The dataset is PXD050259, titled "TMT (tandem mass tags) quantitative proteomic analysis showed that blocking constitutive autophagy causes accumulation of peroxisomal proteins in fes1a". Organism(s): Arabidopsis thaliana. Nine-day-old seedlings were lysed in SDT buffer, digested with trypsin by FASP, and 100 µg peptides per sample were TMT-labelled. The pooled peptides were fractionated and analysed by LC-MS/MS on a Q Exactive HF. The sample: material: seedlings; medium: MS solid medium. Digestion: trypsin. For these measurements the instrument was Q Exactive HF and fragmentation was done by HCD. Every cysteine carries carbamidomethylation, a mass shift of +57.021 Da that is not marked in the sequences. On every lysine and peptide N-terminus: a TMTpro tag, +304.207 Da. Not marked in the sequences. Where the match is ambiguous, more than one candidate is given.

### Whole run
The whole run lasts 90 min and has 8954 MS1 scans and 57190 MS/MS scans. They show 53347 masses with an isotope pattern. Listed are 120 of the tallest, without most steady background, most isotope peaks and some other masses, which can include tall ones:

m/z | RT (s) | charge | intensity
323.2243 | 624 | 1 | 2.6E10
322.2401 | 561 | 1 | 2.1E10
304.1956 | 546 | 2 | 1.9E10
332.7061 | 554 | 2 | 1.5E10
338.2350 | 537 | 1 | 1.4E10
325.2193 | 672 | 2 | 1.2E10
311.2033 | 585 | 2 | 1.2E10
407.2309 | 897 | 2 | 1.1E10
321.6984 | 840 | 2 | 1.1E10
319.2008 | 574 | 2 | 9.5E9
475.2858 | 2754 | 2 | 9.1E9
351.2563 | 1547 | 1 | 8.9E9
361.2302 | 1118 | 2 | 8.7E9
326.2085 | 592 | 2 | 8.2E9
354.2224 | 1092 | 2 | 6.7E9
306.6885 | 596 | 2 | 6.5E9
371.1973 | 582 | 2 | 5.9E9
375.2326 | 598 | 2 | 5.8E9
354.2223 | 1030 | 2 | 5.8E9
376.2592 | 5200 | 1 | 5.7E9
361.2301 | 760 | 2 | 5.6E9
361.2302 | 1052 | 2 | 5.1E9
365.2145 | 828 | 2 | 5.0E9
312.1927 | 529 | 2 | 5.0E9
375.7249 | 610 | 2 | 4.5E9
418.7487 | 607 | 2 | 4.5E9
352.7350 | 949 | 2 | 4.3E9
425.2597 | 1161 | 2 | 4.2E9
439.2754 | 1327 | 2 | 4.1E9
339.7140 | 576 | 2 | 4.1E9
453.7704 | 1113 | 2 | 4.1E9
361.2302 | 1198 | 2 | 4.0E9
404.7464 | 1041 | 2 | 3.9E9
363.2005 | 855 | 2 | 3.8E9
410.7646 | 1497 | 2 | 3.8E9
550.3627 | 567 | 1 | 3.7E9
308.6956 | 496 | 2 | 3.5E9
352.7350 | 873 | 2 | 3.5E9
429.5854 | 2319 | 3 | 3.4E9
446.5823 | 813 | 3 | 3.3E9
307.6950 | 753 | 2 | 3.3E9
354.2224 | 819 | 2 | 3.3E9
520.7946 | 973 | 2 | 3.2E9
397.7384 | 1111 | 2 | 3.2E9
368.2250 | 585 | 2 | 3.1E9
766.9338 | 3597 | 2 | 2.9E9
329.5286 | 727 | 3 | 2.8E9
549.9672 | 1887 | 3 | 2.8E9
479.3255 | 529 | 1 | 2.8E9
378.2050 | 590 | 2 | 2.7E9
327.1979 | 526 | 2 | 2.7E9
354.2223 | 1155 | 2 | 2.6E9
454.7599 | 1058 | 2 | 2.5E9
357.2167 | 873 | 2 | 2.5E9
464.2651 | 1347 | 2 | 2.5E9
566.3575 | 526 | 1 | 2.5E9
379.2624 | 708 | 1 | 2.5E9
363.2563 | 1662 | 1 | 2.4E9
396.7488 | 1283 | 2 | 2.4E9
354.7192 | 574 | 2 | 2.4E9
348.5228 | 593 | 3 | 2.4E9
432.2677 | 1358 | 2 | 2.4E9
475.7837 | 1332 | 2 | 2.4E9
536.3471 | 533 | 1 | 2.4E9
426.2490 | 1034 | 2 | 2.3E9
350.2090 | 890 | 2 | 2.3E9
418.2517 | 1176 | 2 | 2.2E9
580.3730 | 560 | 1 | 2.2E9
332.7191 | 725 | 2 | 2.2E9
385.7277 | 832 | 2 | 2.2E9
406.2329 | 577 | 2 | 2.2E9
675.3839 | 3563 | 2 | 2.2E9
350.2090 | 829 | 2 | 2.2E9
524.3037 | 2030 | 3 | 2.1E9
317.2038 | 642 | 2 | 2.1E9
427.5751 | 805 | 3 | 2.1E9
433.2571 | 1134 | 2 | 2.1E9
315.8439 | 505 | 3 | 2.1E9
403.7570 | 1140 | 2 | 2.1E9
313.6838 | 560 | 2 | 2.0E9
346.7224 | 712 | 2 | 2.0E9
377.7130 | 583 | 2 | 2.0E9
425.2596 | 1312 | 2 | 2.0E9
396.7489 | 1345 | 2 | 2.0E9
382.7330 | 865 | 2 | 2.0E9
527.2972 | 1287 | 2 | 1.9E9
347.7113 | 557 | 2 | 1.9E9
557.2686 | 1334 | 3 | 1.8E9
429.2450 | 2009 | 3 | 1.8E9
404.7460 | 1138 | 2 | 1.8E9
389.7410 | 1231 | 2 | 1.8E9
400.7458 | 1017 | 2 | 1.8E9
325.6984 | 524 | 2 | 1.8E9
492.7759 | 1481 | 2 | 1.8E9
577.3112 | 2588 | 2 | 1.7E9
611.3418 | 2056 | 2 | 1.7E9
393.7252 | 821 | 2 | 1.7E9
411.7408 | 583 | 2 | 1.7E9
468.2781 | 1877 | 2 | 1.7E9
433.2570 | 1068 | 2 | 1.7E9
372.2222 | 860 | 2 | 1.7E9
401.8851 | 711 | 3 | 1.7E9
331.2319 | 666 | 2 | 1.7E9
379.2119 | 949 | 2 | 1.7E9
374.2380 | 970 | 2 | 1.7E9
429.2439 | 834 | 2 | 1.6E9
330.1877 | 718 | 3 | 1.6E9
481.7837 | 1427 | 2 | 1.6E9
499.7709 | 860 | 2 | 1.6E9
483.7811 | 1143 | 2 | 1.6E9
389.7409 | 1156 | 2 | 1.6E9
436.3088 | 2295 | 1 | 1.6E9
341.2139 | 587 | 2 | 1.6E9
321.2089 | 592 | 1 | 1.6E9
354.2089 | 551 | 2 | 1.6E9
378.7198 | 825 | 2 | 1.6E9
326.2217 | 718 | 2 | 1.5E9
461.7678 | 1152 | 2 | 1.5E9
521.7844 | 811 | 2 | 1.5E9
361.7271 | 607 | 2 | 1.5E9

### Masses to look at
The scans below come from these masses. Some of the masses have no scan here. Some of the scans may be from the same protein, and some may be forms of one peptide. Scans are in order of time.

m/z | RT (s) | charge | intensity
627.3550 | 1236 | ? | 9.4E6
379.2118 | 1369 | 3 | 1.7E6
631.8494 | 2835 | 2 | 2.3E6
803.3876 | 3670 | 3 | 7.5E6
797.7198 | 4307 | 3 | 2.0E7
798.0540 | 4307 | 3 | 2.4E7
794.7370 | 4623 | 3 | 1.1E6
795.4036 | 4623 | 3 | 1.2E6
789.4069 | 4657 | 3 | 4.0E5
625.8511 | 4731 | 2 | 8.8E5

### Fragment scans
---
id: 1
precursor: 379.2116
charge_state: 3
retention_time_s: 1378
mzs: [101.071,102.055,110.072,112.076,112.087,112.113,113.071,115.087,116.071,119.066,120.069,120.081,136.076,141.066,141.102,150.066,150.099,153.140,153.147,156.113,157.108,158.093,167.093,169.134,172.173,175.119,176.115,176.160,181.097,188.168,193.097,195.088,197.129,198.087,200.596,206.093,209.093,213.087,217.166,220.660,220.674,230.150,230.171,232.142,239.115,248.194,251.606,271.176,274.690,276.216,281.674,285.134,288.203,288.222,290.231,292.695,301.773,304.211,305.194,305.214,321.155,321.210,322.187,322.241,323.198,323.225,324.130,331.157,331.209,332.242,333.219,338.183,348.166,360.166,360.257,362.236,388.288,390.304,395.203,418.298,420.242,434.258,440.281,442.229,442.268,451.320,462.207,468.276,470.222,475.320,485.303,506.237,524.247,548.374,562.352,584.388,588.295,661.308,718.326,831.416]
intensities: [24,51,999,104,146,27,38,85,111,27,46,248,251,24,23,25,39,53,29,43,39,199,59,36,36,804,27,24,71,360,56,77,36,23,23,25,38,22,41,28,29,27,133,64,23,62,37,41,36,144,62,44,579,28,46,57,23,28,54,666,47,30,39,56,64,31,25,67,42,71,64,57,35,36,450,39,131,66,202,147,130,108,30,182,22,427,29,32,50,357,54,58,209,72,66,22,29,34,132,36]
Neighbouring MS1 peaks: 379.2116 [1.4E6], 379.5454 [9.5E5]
Identified fragments: 102.055 imm E | 110.072 imm H | 112.087 imm R-NH3 | 136.076 imm Y | 157.108 y1-H2O | 158.093 y1-NH3 | 175.119 y1 | 305.214 cleaved tag | 321.155 y2-NH3 | 324.130 internal-GHE | 331.157 y5(2+) | 338.183 y2 | 390.304 a1 | 395.203 y3 | 418.298 b1 | 475.320 b2 | 506.237 y4-H2O | 524.247 y4 | 584.388 a3 | 661.308 y5 | 718.326 y6
Rank 1: LGHEGYR (prob. 99%)
Protein: Glutamate decarboxylase 1 (GAD1, Q42521)

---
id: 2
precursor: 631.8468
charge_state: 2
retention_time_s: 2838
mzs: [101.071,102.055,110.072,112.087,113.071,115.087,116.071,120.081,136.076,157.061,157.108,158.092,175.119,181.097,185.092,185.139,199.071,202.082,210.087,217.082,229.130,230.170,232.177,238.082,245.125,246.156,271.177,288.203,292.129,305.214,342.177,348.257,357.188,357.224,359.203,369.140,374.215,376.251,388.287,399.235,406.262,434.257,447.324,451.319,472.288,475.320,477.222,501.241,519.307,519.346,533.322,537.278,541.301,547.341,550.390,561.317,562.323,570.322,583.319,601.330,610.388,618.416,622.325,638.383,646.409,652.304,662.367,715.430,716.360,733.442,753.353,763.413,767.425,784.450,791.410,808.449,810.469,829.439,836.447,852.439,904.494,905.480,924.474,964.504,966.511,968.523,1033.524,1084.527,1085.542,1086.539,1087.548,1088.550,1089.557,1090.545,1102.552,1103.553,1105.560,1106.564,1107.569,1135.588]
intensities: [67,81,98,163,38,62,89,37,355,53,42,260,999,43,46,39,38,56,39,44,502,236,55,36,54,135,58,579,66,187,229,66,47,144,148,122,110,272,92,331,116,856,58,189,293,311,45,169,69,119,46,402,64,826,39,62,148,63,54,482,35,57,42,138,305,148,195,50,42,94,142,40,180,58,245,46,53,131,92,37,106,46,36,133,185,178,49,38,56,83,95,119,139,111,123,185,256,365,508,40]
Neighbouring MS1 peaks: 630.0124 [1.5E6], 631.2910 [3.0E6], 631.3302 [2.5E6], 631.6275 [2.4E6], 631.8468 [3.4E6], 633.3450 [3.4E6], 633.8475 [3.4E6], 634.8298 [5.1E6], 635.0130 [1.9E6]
Identified fragments: 102.055 imm E | 112.087 imm R-NH3 | 157.108 y1-H2O | 158.092 y1-NH3 | 175.119 y1 | 245.125 y2-NH3 | 305.214 cleaved tag | 342.177 y3-NH3 | 359.203 y3 | 406.262 a1 | 434.257 b1 | 472.288 y4 | 519.346 a2 | 547.341 b2 | 583.319 y5-H2O | 601.330 y5 | 662.367 b3 | 716.360 y6 | 763.413 a4 | 791.410 b4 | 829.439 y7 | 904.494 b5
Rank 1: ELDELPSR (prob. 99%)
Protein: Glutamate decarboxylase 1 (GAD1, Q42521)

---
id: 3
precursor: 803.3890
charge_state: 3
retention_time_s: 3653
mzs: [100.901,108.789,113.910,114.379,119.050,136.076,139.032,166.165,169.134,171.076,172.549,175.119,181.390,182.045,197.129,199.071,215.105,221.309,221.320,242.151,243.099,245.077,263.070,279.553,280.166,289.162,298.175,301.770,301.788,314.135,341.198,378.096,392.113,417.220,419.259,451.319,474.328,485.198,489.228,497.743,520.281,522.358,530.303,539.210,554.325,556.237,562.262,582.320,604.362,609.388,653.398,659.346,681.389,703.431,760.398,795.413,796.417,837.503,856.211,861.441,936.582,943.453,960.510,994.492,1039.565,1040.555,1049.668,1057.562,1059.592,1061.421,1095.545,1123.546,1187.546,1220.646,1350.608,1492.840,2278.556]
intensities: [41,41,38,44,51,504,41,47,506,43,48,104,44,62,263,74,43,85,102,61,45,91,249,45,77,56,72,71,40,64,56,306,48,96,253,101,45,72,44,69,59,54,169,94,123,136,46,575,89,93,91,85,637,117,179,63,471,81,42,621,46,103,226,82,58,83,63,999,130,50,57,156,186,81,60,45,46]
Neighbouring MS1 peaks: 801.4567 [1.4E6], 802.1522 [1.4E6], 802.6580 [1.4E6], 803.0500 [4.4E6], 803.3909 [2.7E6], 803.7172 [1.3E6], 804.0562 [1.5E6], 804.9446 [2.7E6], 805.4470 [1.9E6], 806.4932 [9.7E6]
Identified fragments: 136.076 imm Y | 169.134 internal-PV-CO | 175.119 y1 | 197.129 internal-PV | 215.105 internal-VD | 242.151 internal-LQ | 245.077 internal-DE | 263.070 internal-DM(ox) | 280.166 internal-PVT-H2O | 289.162 y2 | 298.175 internal-PVT | 378.096 internal-DM(ox)D | 392.113 internal-M(ox)DE | 417.220 y3 | 419.259 b1 | 520.281 y9-H2O(2+) | 530.303 y4 | 554.325 a2 | 582.320 b2 | 653.398 a3 | 659.346 y5 | 681.389 b3 | 760.398 y6 | 796.417 b4 | 861.441 y7 | 943.453 b5 | 960.510 y8 | 1057.562 y9
Rank 1: NYVDM(ox)DEYPVTTELQNR isolated at M+1 (prob. 99%)
Protein: Glutamate decarboxylase 1 (GAD1, Q42521) (or a close relative)

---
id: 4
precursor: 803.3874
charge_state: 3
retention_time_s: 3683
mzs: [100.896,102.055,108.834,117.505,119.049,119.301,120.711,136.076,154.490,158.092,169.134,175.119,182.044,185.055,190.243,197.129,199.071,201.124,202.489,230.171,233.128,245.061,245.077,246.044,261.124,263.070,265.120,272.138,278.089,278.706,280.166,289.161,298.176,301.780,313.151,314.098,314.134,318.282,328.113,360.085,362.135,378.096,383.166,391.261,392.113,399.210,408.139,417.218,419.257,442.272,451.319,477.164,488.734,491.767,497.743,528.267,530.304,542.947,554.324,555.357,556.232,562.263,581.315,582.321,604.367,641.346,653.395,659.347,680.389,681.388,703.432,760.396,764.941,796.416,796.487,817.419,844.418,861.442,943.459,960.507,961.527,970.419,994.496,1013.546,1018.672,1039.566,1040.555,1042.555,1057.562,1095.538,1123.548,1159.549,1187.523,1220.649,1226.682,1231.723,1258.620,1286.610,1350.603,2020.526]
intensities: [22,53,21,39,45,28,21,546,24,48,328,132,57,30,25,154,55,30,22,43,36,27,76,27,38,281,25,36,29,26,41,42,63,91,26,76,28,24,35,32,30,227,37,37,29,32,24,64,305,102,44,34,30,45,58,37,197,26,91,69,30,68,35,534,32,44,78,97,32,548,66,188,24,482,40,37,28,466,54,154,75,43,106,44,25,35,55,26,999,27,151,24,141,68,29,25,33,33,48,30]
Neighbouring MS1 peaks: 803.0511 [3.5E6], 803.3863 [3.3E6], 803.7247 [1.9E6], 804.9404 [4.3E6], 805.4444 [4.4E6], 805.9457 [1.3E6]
Identified fragments: 102.055 imm E | 136.076 imm Y | 158.092 y1-NH3 | 169.134 internal-PV-CO | 175.119 y1 | 197.129 internal-PV | 201.124 internal-VT | 233.128 internal-YP-CO | 245.077 internal-DE | 261.124 internal-YP | 263.070 internal-DM(ox) | 272.138 y2-NH3 | 280.166 internal-PVT-H2O | 289.161 y2 | 298.176 internal-PVT | 378.096 internal-DM(ox)D | 391.261 a1 | 392.113 internal-M(ox)DE | 399.210 y3-H2O | 408.139 internal-DEY | 417.218 y3 | 419.257 b1 | 477.164 internal-VDM(ox)D | 528.267 internal-PVTTE | 530.304 y4 | 554.324 a2 | 582.321 b2 | 641.346 internal-PVTTEL | 653.395 a3 | 659.347 y5 | 681.388 b3 | 760.396 y6 | 796.416 b4 | 844.418 y7-NH3 | 861.442 y7 | 943.459 b5 | 960.507 y8 | 1057.562 y9 | 1187.523 b7
Rank 1: NYVDM(ox)DEYPVTTELQNR isolated at M+1 (prob. 99%)
Protein: Glutamate decarboxylase 1 (GAD1, Q42521) (or a close relative)

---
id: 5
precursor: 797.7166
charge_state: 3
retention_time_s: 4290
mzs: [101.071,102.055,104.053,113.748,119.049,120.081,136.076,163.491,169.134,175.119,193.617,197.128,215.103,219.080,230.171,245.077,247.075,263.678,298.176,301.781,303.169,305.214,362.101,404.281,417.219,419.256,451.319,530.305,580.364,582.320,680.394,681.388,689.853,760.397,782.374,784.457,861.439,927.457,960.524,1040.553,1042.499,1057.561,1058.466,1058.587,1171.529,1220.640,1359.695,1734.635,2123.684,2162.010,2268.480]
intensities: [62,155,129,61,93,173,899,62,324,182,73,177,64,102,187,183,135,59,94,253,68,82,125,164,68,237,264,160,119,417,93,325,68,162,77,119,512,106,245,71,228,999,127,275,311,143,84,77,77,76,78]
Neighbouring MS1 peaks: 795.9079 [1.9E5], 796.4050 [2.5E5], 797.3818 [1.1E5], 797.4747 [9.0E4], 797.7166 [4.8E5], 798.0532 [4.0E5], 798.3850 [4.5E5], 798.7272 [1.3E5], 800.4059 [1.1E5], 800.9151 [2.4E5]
Identified fragments: 101.071 imm Q | 102.055 imm E | 104.053 imm M | 136.076 imm Y | 169.134 internal-PV-CO | 175.119 y1 | 197.128 internal-PV | 215.103 internal-VD | 219.080 internal-DM-CO | 245.077 internal-DE | 247.075 internal-DM | 298.176 internal-PVT | 305.214 cleaved tag | 362.101 internal-DMD | 417.219 y3 | 419.256 b1 | 530.305 y4 | 582.320 b2 | 681.388 b3 | 760.397 y6 | 861.439 y7 | 927.457 b5 | 960.524 y8 | 1040.553 y9-NH3 | 1042.499 b6 | 1057.561 y9 | 1171.529 b7 | 1220.640 y10
Rank 1: NYVDMDEYPVTTELQNR (prob. 99%)
Protein: Glutamate decarboxylase 1 (GAD1, Q42521) (or a close relative)

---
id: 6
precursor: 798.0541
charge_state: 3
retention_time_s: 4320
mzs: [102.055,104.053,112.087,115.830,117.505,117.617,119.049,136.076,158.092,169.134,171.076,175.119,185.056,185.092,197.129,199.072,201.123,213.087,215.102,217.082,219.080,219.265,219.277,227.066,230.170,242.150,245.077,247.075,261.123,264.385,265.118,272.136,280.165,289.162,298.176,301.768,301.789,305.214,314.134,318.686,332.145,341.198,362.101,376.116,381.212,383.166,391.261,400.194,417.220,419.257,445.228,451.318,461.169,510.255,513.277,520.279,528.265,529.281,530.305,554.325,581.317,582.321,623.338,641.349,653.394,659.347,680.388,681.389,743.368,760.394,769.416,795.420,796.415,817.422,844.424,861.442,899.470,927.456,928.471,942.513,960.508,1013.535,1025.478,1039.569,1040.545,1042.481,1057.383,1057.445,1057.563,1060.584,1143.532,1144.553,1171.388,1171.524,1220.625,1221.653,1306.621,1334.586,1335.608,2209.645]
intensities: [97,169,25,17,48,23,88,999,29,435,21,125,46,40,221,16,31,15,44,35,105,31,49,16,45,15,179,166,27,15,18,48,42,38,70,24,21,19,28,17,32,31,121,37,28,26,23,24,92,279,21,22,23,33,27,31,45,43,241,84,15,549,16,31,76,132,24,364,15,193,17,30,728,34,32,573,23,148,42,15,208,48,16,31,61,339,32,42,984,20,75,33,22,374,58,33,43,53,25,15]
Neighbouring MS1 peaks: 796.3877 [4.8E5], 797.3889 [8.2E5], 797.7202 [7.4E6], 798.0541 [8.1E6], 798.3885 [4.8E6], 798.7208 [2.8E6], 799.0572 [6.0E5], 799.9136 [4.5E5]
Identified fragments: 102.055 imm E | 104.053 imm M | 112.087 imm R-NH3 | 136.076 imm Y | 158.092 y1-NH3 | 169.134 internal-PV-CO | 175.119 y1 | 197.129 internal-PV | 201.123 internal-VT | 215.102 internal-VD | 217.082 internal-DE-CO | 219.080 internal-DM-CO | 227.066 internal-DE-H2O | 242.150 internal-LQ | 245.077 internal-DE | 247.075 internal-DM | 261.123 internal-YP | 272.136 y2-NH3 | 280.165 internal-PVT-H2O | 289.162 y2 | 298.176 internal-PVT | 305.214 cleaved tag | 314.134 internal-TTE-H2O | 332.145 internal-TTE | 362.101 internal-DMD | 376.116 internal-MDE | 391.261 a1 | 400.194 y3-NH3 | 417.220 y3 | 419.257 b1 | 445.228 internal-TTEL | 461.169 internal-VDMD | 513.277 y4-NH3 | 520.279 y9-H2O(2+) | 528.265 internal-PVTTE | 529.281 y9(2+) | 530.305 y4 | 554.325 a2 | 582.321 b2 | 641.349 internal-PVTTEL | 653.394 a3 | 659.347 y5 | 681.389 b3 | 743.368 y6-NH3 | 760.394 y6 | 796.415 b4 | 861.442 y7 | 927.456 b5 | 960.508 y8 | 1040.545 y9-NH3 | 1042.481 b6 | 1057.563 y9 | 1143.532 a7 | 1171.524 b7 | 1220.625 y10 | 1334.586 b8
Rank 1: NYVDMDEYPVTTELQNR isolated at M+1 (prob. 99%)
Protein: Glutamate decarboxylase 1 (GAD1, Q42521) (or a close relative)

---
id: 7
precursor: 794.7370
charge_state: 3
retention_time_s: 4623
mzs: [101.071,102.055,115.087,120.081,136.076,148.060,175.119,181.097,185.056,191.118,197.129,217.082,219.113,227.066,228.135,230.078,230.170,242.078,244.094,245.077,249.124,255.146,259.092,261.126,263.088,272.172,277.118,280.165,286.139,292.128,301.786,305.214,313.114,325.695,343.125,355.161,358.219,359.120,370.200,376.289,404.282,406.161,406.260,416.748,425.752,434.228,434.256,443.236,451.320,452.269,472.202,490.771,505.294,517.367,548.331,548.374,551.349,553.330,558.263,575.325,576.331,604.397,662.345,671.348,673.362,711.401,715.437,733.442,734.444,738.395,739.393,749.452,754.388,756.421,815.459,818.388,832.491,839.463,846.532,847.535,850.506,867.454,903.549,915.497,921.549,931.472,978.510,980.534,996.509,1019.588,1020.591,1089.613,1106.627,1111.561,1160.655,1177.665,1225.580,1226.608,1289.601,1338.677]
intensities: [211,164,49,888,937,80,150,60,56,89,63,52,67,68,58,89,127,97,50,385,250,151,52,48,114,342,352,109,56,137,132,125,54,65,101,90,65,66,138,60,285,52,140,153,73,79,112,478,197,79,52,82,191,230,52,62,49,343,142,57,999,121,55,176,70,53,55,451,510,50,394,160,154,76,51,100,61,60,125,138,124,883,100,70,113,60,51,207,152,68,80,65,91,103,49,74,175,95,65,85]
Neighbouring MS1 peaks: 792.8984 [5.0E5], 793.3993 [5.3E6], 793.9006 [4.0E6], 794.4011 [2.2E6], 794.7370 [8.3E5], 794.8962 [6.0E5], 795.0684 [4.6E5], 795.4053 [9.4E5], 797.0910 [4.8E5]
Identified fragments: 101.071 imm Q | 102.055 imm E | 136.076 imm Y | 175.119 y1 | 255.146 y2-NH3 | 272.172 y2 | 286.139 internal-LDG | 305.214 cleaved tag | 359.120 internal-NDE | 406.260 a1 | 434.256 b1 | 443.236 y4 | 472.202 internal-INDE | 505.294 b2 | 548.331 a3 | 558.263 y5 | 576.331 b3 | 671.348 y6 | 711.401 a4 | 739.393 b4 | 754.388 y7-CH4SO | 818.388 y7 | 839.463 a5 | 867.454 b5 | 931.472 y8 | 980.534 b6 | 996.509 y9-CH4SO | 1225.580 y11-CH4SO
Rank 1: EAAYQIINDELM(ox)LDGNPR (prob. 99%)
Protein: Glutamate decarboxylase 1 (GAD1, Q42521) (or a close relative)

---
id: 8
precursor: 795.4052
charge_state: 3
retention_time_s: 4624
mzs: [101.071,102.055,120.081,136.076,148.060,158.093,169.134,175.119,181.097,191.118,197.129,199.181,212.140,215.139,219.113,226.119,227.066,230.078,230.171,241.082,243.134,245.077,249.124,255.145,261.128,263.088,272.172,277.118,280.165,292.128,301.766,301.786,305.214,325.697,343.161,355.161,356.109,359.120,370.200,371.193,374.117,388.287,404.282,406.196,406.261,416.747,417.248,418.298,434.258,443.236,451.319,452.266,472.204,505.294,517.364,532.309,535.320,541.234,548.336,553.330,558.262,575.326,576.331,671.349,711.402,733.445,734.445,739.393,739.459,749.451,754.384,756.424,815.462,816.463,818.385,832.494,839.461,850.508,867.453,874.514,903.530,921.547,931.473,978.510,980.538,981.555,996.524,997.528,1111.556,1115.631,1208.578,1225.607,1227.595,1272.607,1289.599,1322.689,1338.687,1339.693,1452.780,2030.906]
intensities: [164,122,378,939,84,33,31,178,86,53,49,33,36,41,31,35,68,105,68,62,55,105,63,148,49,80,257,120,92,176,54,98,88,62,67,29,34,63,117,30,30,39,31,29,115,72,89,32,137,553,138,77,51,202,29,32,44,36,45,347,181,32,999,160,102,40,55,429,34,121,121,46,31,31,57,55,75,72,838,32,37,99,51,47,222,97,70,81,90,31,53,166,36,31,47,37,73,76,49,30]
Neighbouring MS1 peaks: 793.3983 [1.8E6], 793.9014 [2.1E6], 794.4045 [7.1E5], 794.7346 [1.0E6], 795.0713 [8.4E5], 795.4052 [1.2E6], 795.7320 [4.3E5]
Identified fragments: 101.071 imm Q | 102.055 imm E | 136.076 imm Y | 158.093 y1-NH3 | 175.119 y1 | 215.139 internal-EL-CO | 227.066 internal-DE-H2O | 230.078 internal-ND | 243.134 internal-EL | 245.077 internal-DE | 255.145 y2-NH3 | 261.128 internal-LM(ox) | 272.172 y2 | 292.128 internal-YQ | 305.214 cleaved tag | 343.161 internal-IND | 359.120 internal-NDE | 406.261 a1 | 434.258 b1 | 443.236 y4 | 472.204 internal-INDE | 505.294 b2 | 541.234 y5-NH3 | 548.336 a3 | 558.262 y5 | 576.331 b3 | 671.349 y6 | 711.402 a4 | 739.393 b4 | 754.384 y7-CH4SO | 818.385 y7 | 839.461 a5 | 867.453 b5 | 931.473 y8 | 980.538 b6 | 1322.689 b9
Rank 1: EAAYQIINDELM(ox)LDGNPR isolated at M+2 (prob. 99%)
Protein: Glutamate decarboxylase 1 (GAD1, Q42521) (or a close relative)

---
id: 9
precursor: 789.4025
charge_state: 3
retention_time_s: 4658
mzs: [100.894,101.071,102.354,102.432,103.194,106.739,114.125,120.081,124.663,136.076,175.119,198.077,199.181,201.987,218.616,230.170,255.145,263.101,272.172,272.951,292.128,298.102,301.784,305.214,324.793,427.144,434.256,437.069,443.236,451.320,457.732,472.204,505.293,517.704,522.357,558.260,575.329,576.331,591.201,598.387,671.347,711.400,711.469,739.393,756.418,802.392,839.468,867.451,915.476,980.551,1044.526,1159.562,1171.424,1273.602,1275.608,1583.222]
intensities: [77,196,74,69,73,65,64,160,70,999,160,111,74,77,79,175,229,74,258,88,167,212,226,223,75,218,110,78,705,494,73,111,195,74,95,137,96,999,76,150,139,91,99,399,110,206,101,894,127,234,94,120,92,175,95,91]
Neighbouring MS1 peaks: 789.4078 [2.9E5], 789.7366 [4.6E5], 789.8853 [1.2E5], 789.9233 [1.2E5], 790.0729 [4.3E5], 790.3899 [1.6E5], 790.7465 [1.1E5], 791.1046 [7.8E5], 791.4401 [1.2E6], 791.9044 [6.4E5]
Relative to scan 7, the neutral mass is about 16.00 Da lighter. Recurring here: that scan's b4, b5, b6, y1, y2, y4, y5 and y6. Shifted by that mass: scan 7's y7 to 802.392, y8 to 915.476.
Identified fragments: 101.071 imm Q | 136.076 imm Y | 175.119 y1 | 255.145 y2-NH3 | 272.172 y2 | 292.128 internal-YQ | 305.214 cleaved tag | 434.256 b1 | 443.236 y4 | 472.204 internal-INDE | 505.293 b2 | 558.260 y5 | 576.331 b3 | 671.347 y6 | 711.400 a4 | 739.393 b4 | 802.392 y7 | 867.451 b5 | 915.476 y8 | 980.551 b6 | 1044.526 y9 | 1273.602 y11
Rank 1: EAAYQIINDELMLDGNPR (prob. 99%)
Protein: Glutamate decarboxylase 1 (GAD1, Q42521) (or a close relative)

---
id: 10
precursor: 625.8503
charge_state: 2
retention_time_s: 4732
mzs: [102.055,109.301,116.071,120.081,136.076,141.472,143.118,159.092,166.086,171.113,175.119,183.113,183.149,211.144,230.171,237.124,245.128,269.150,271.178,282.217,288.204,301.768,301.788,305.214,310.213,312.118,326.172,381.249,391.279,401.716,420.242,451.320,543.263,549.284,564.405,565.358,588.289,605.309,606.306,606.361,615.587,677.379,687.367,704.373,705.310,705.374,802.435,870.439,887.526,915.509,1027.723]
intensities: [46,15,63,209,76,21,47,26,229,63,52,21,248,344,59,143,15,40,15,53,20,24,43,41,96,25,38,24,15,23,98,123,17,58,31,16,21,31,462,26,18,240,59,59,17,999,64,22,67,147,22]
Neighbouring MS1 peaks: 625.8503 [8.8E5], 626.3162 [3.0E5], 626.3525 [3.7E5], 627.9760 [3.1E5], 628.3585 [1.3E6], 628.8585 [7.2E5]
Identified fragments: 102.055 imm E | 120.081 imm F | 143.118 internal-VA-CO | 166.086 y1 | 171.113 internal-VA | 183.149 internal-PL-CO | 211.144 internal-PL | 237.124 y2 | 305.214 cleaved tag | 310.213 internal-VPL | 381.249 internal-PLVA | 420.242 b1 | 549.284 b2 | 606.306 b3 | 677.379 a4 | 687.367 b4-H2O | 705.374 b4 | 915.509 b6
Rank 1: DEGVPLVAF (prob. 99%)
Protein: Glutamate decarboxylase 1 (GAD1, Q42521)

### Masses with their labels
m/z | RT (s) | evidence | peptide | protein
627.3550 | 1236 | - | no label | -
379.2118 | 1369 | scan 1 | LGHEGYR | GAD1
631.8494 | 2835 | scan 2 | ELDELPSR | GAD1
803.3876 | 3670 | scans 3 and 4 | NYVDM(ox)DEYPVTTELQNR isolated at M+1 | GAD1 (or a close relative)
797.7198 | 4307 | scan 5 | NYVDMDEYPVTTELQNR | GAD1 (or a close relative)
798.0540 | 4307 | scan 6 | NYVDMDEYPVTTELQNR isolated at M+1 | GAD1 (or a close relative)
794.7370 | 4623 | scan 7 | EAAYQIINDELM(ox)LDGNPR | GAD1 (or a close relative)
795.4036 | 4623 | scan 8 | EAAYQIINDELM(ox)LDGNPR isolated at M+2 | GAD1 (or a close relative)
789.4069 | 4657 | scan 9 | EAAYQIINDELMLDGNPR | GAD1 (or a close relative)
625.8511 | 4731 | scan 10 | DEGVPLVAF | GAD1

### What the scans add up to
- Scans 1, 2, 3, 4, 5, 6, 7, 8, 9 and 10: 5 peptides of Glutamate decarboxylase 1 (GAD1, Q42521). These scans cover residues 40-57, 83-99, 335-341, 370-378 and 443-450 of its 502 residues. 2 of the peptides could also come from a close relative.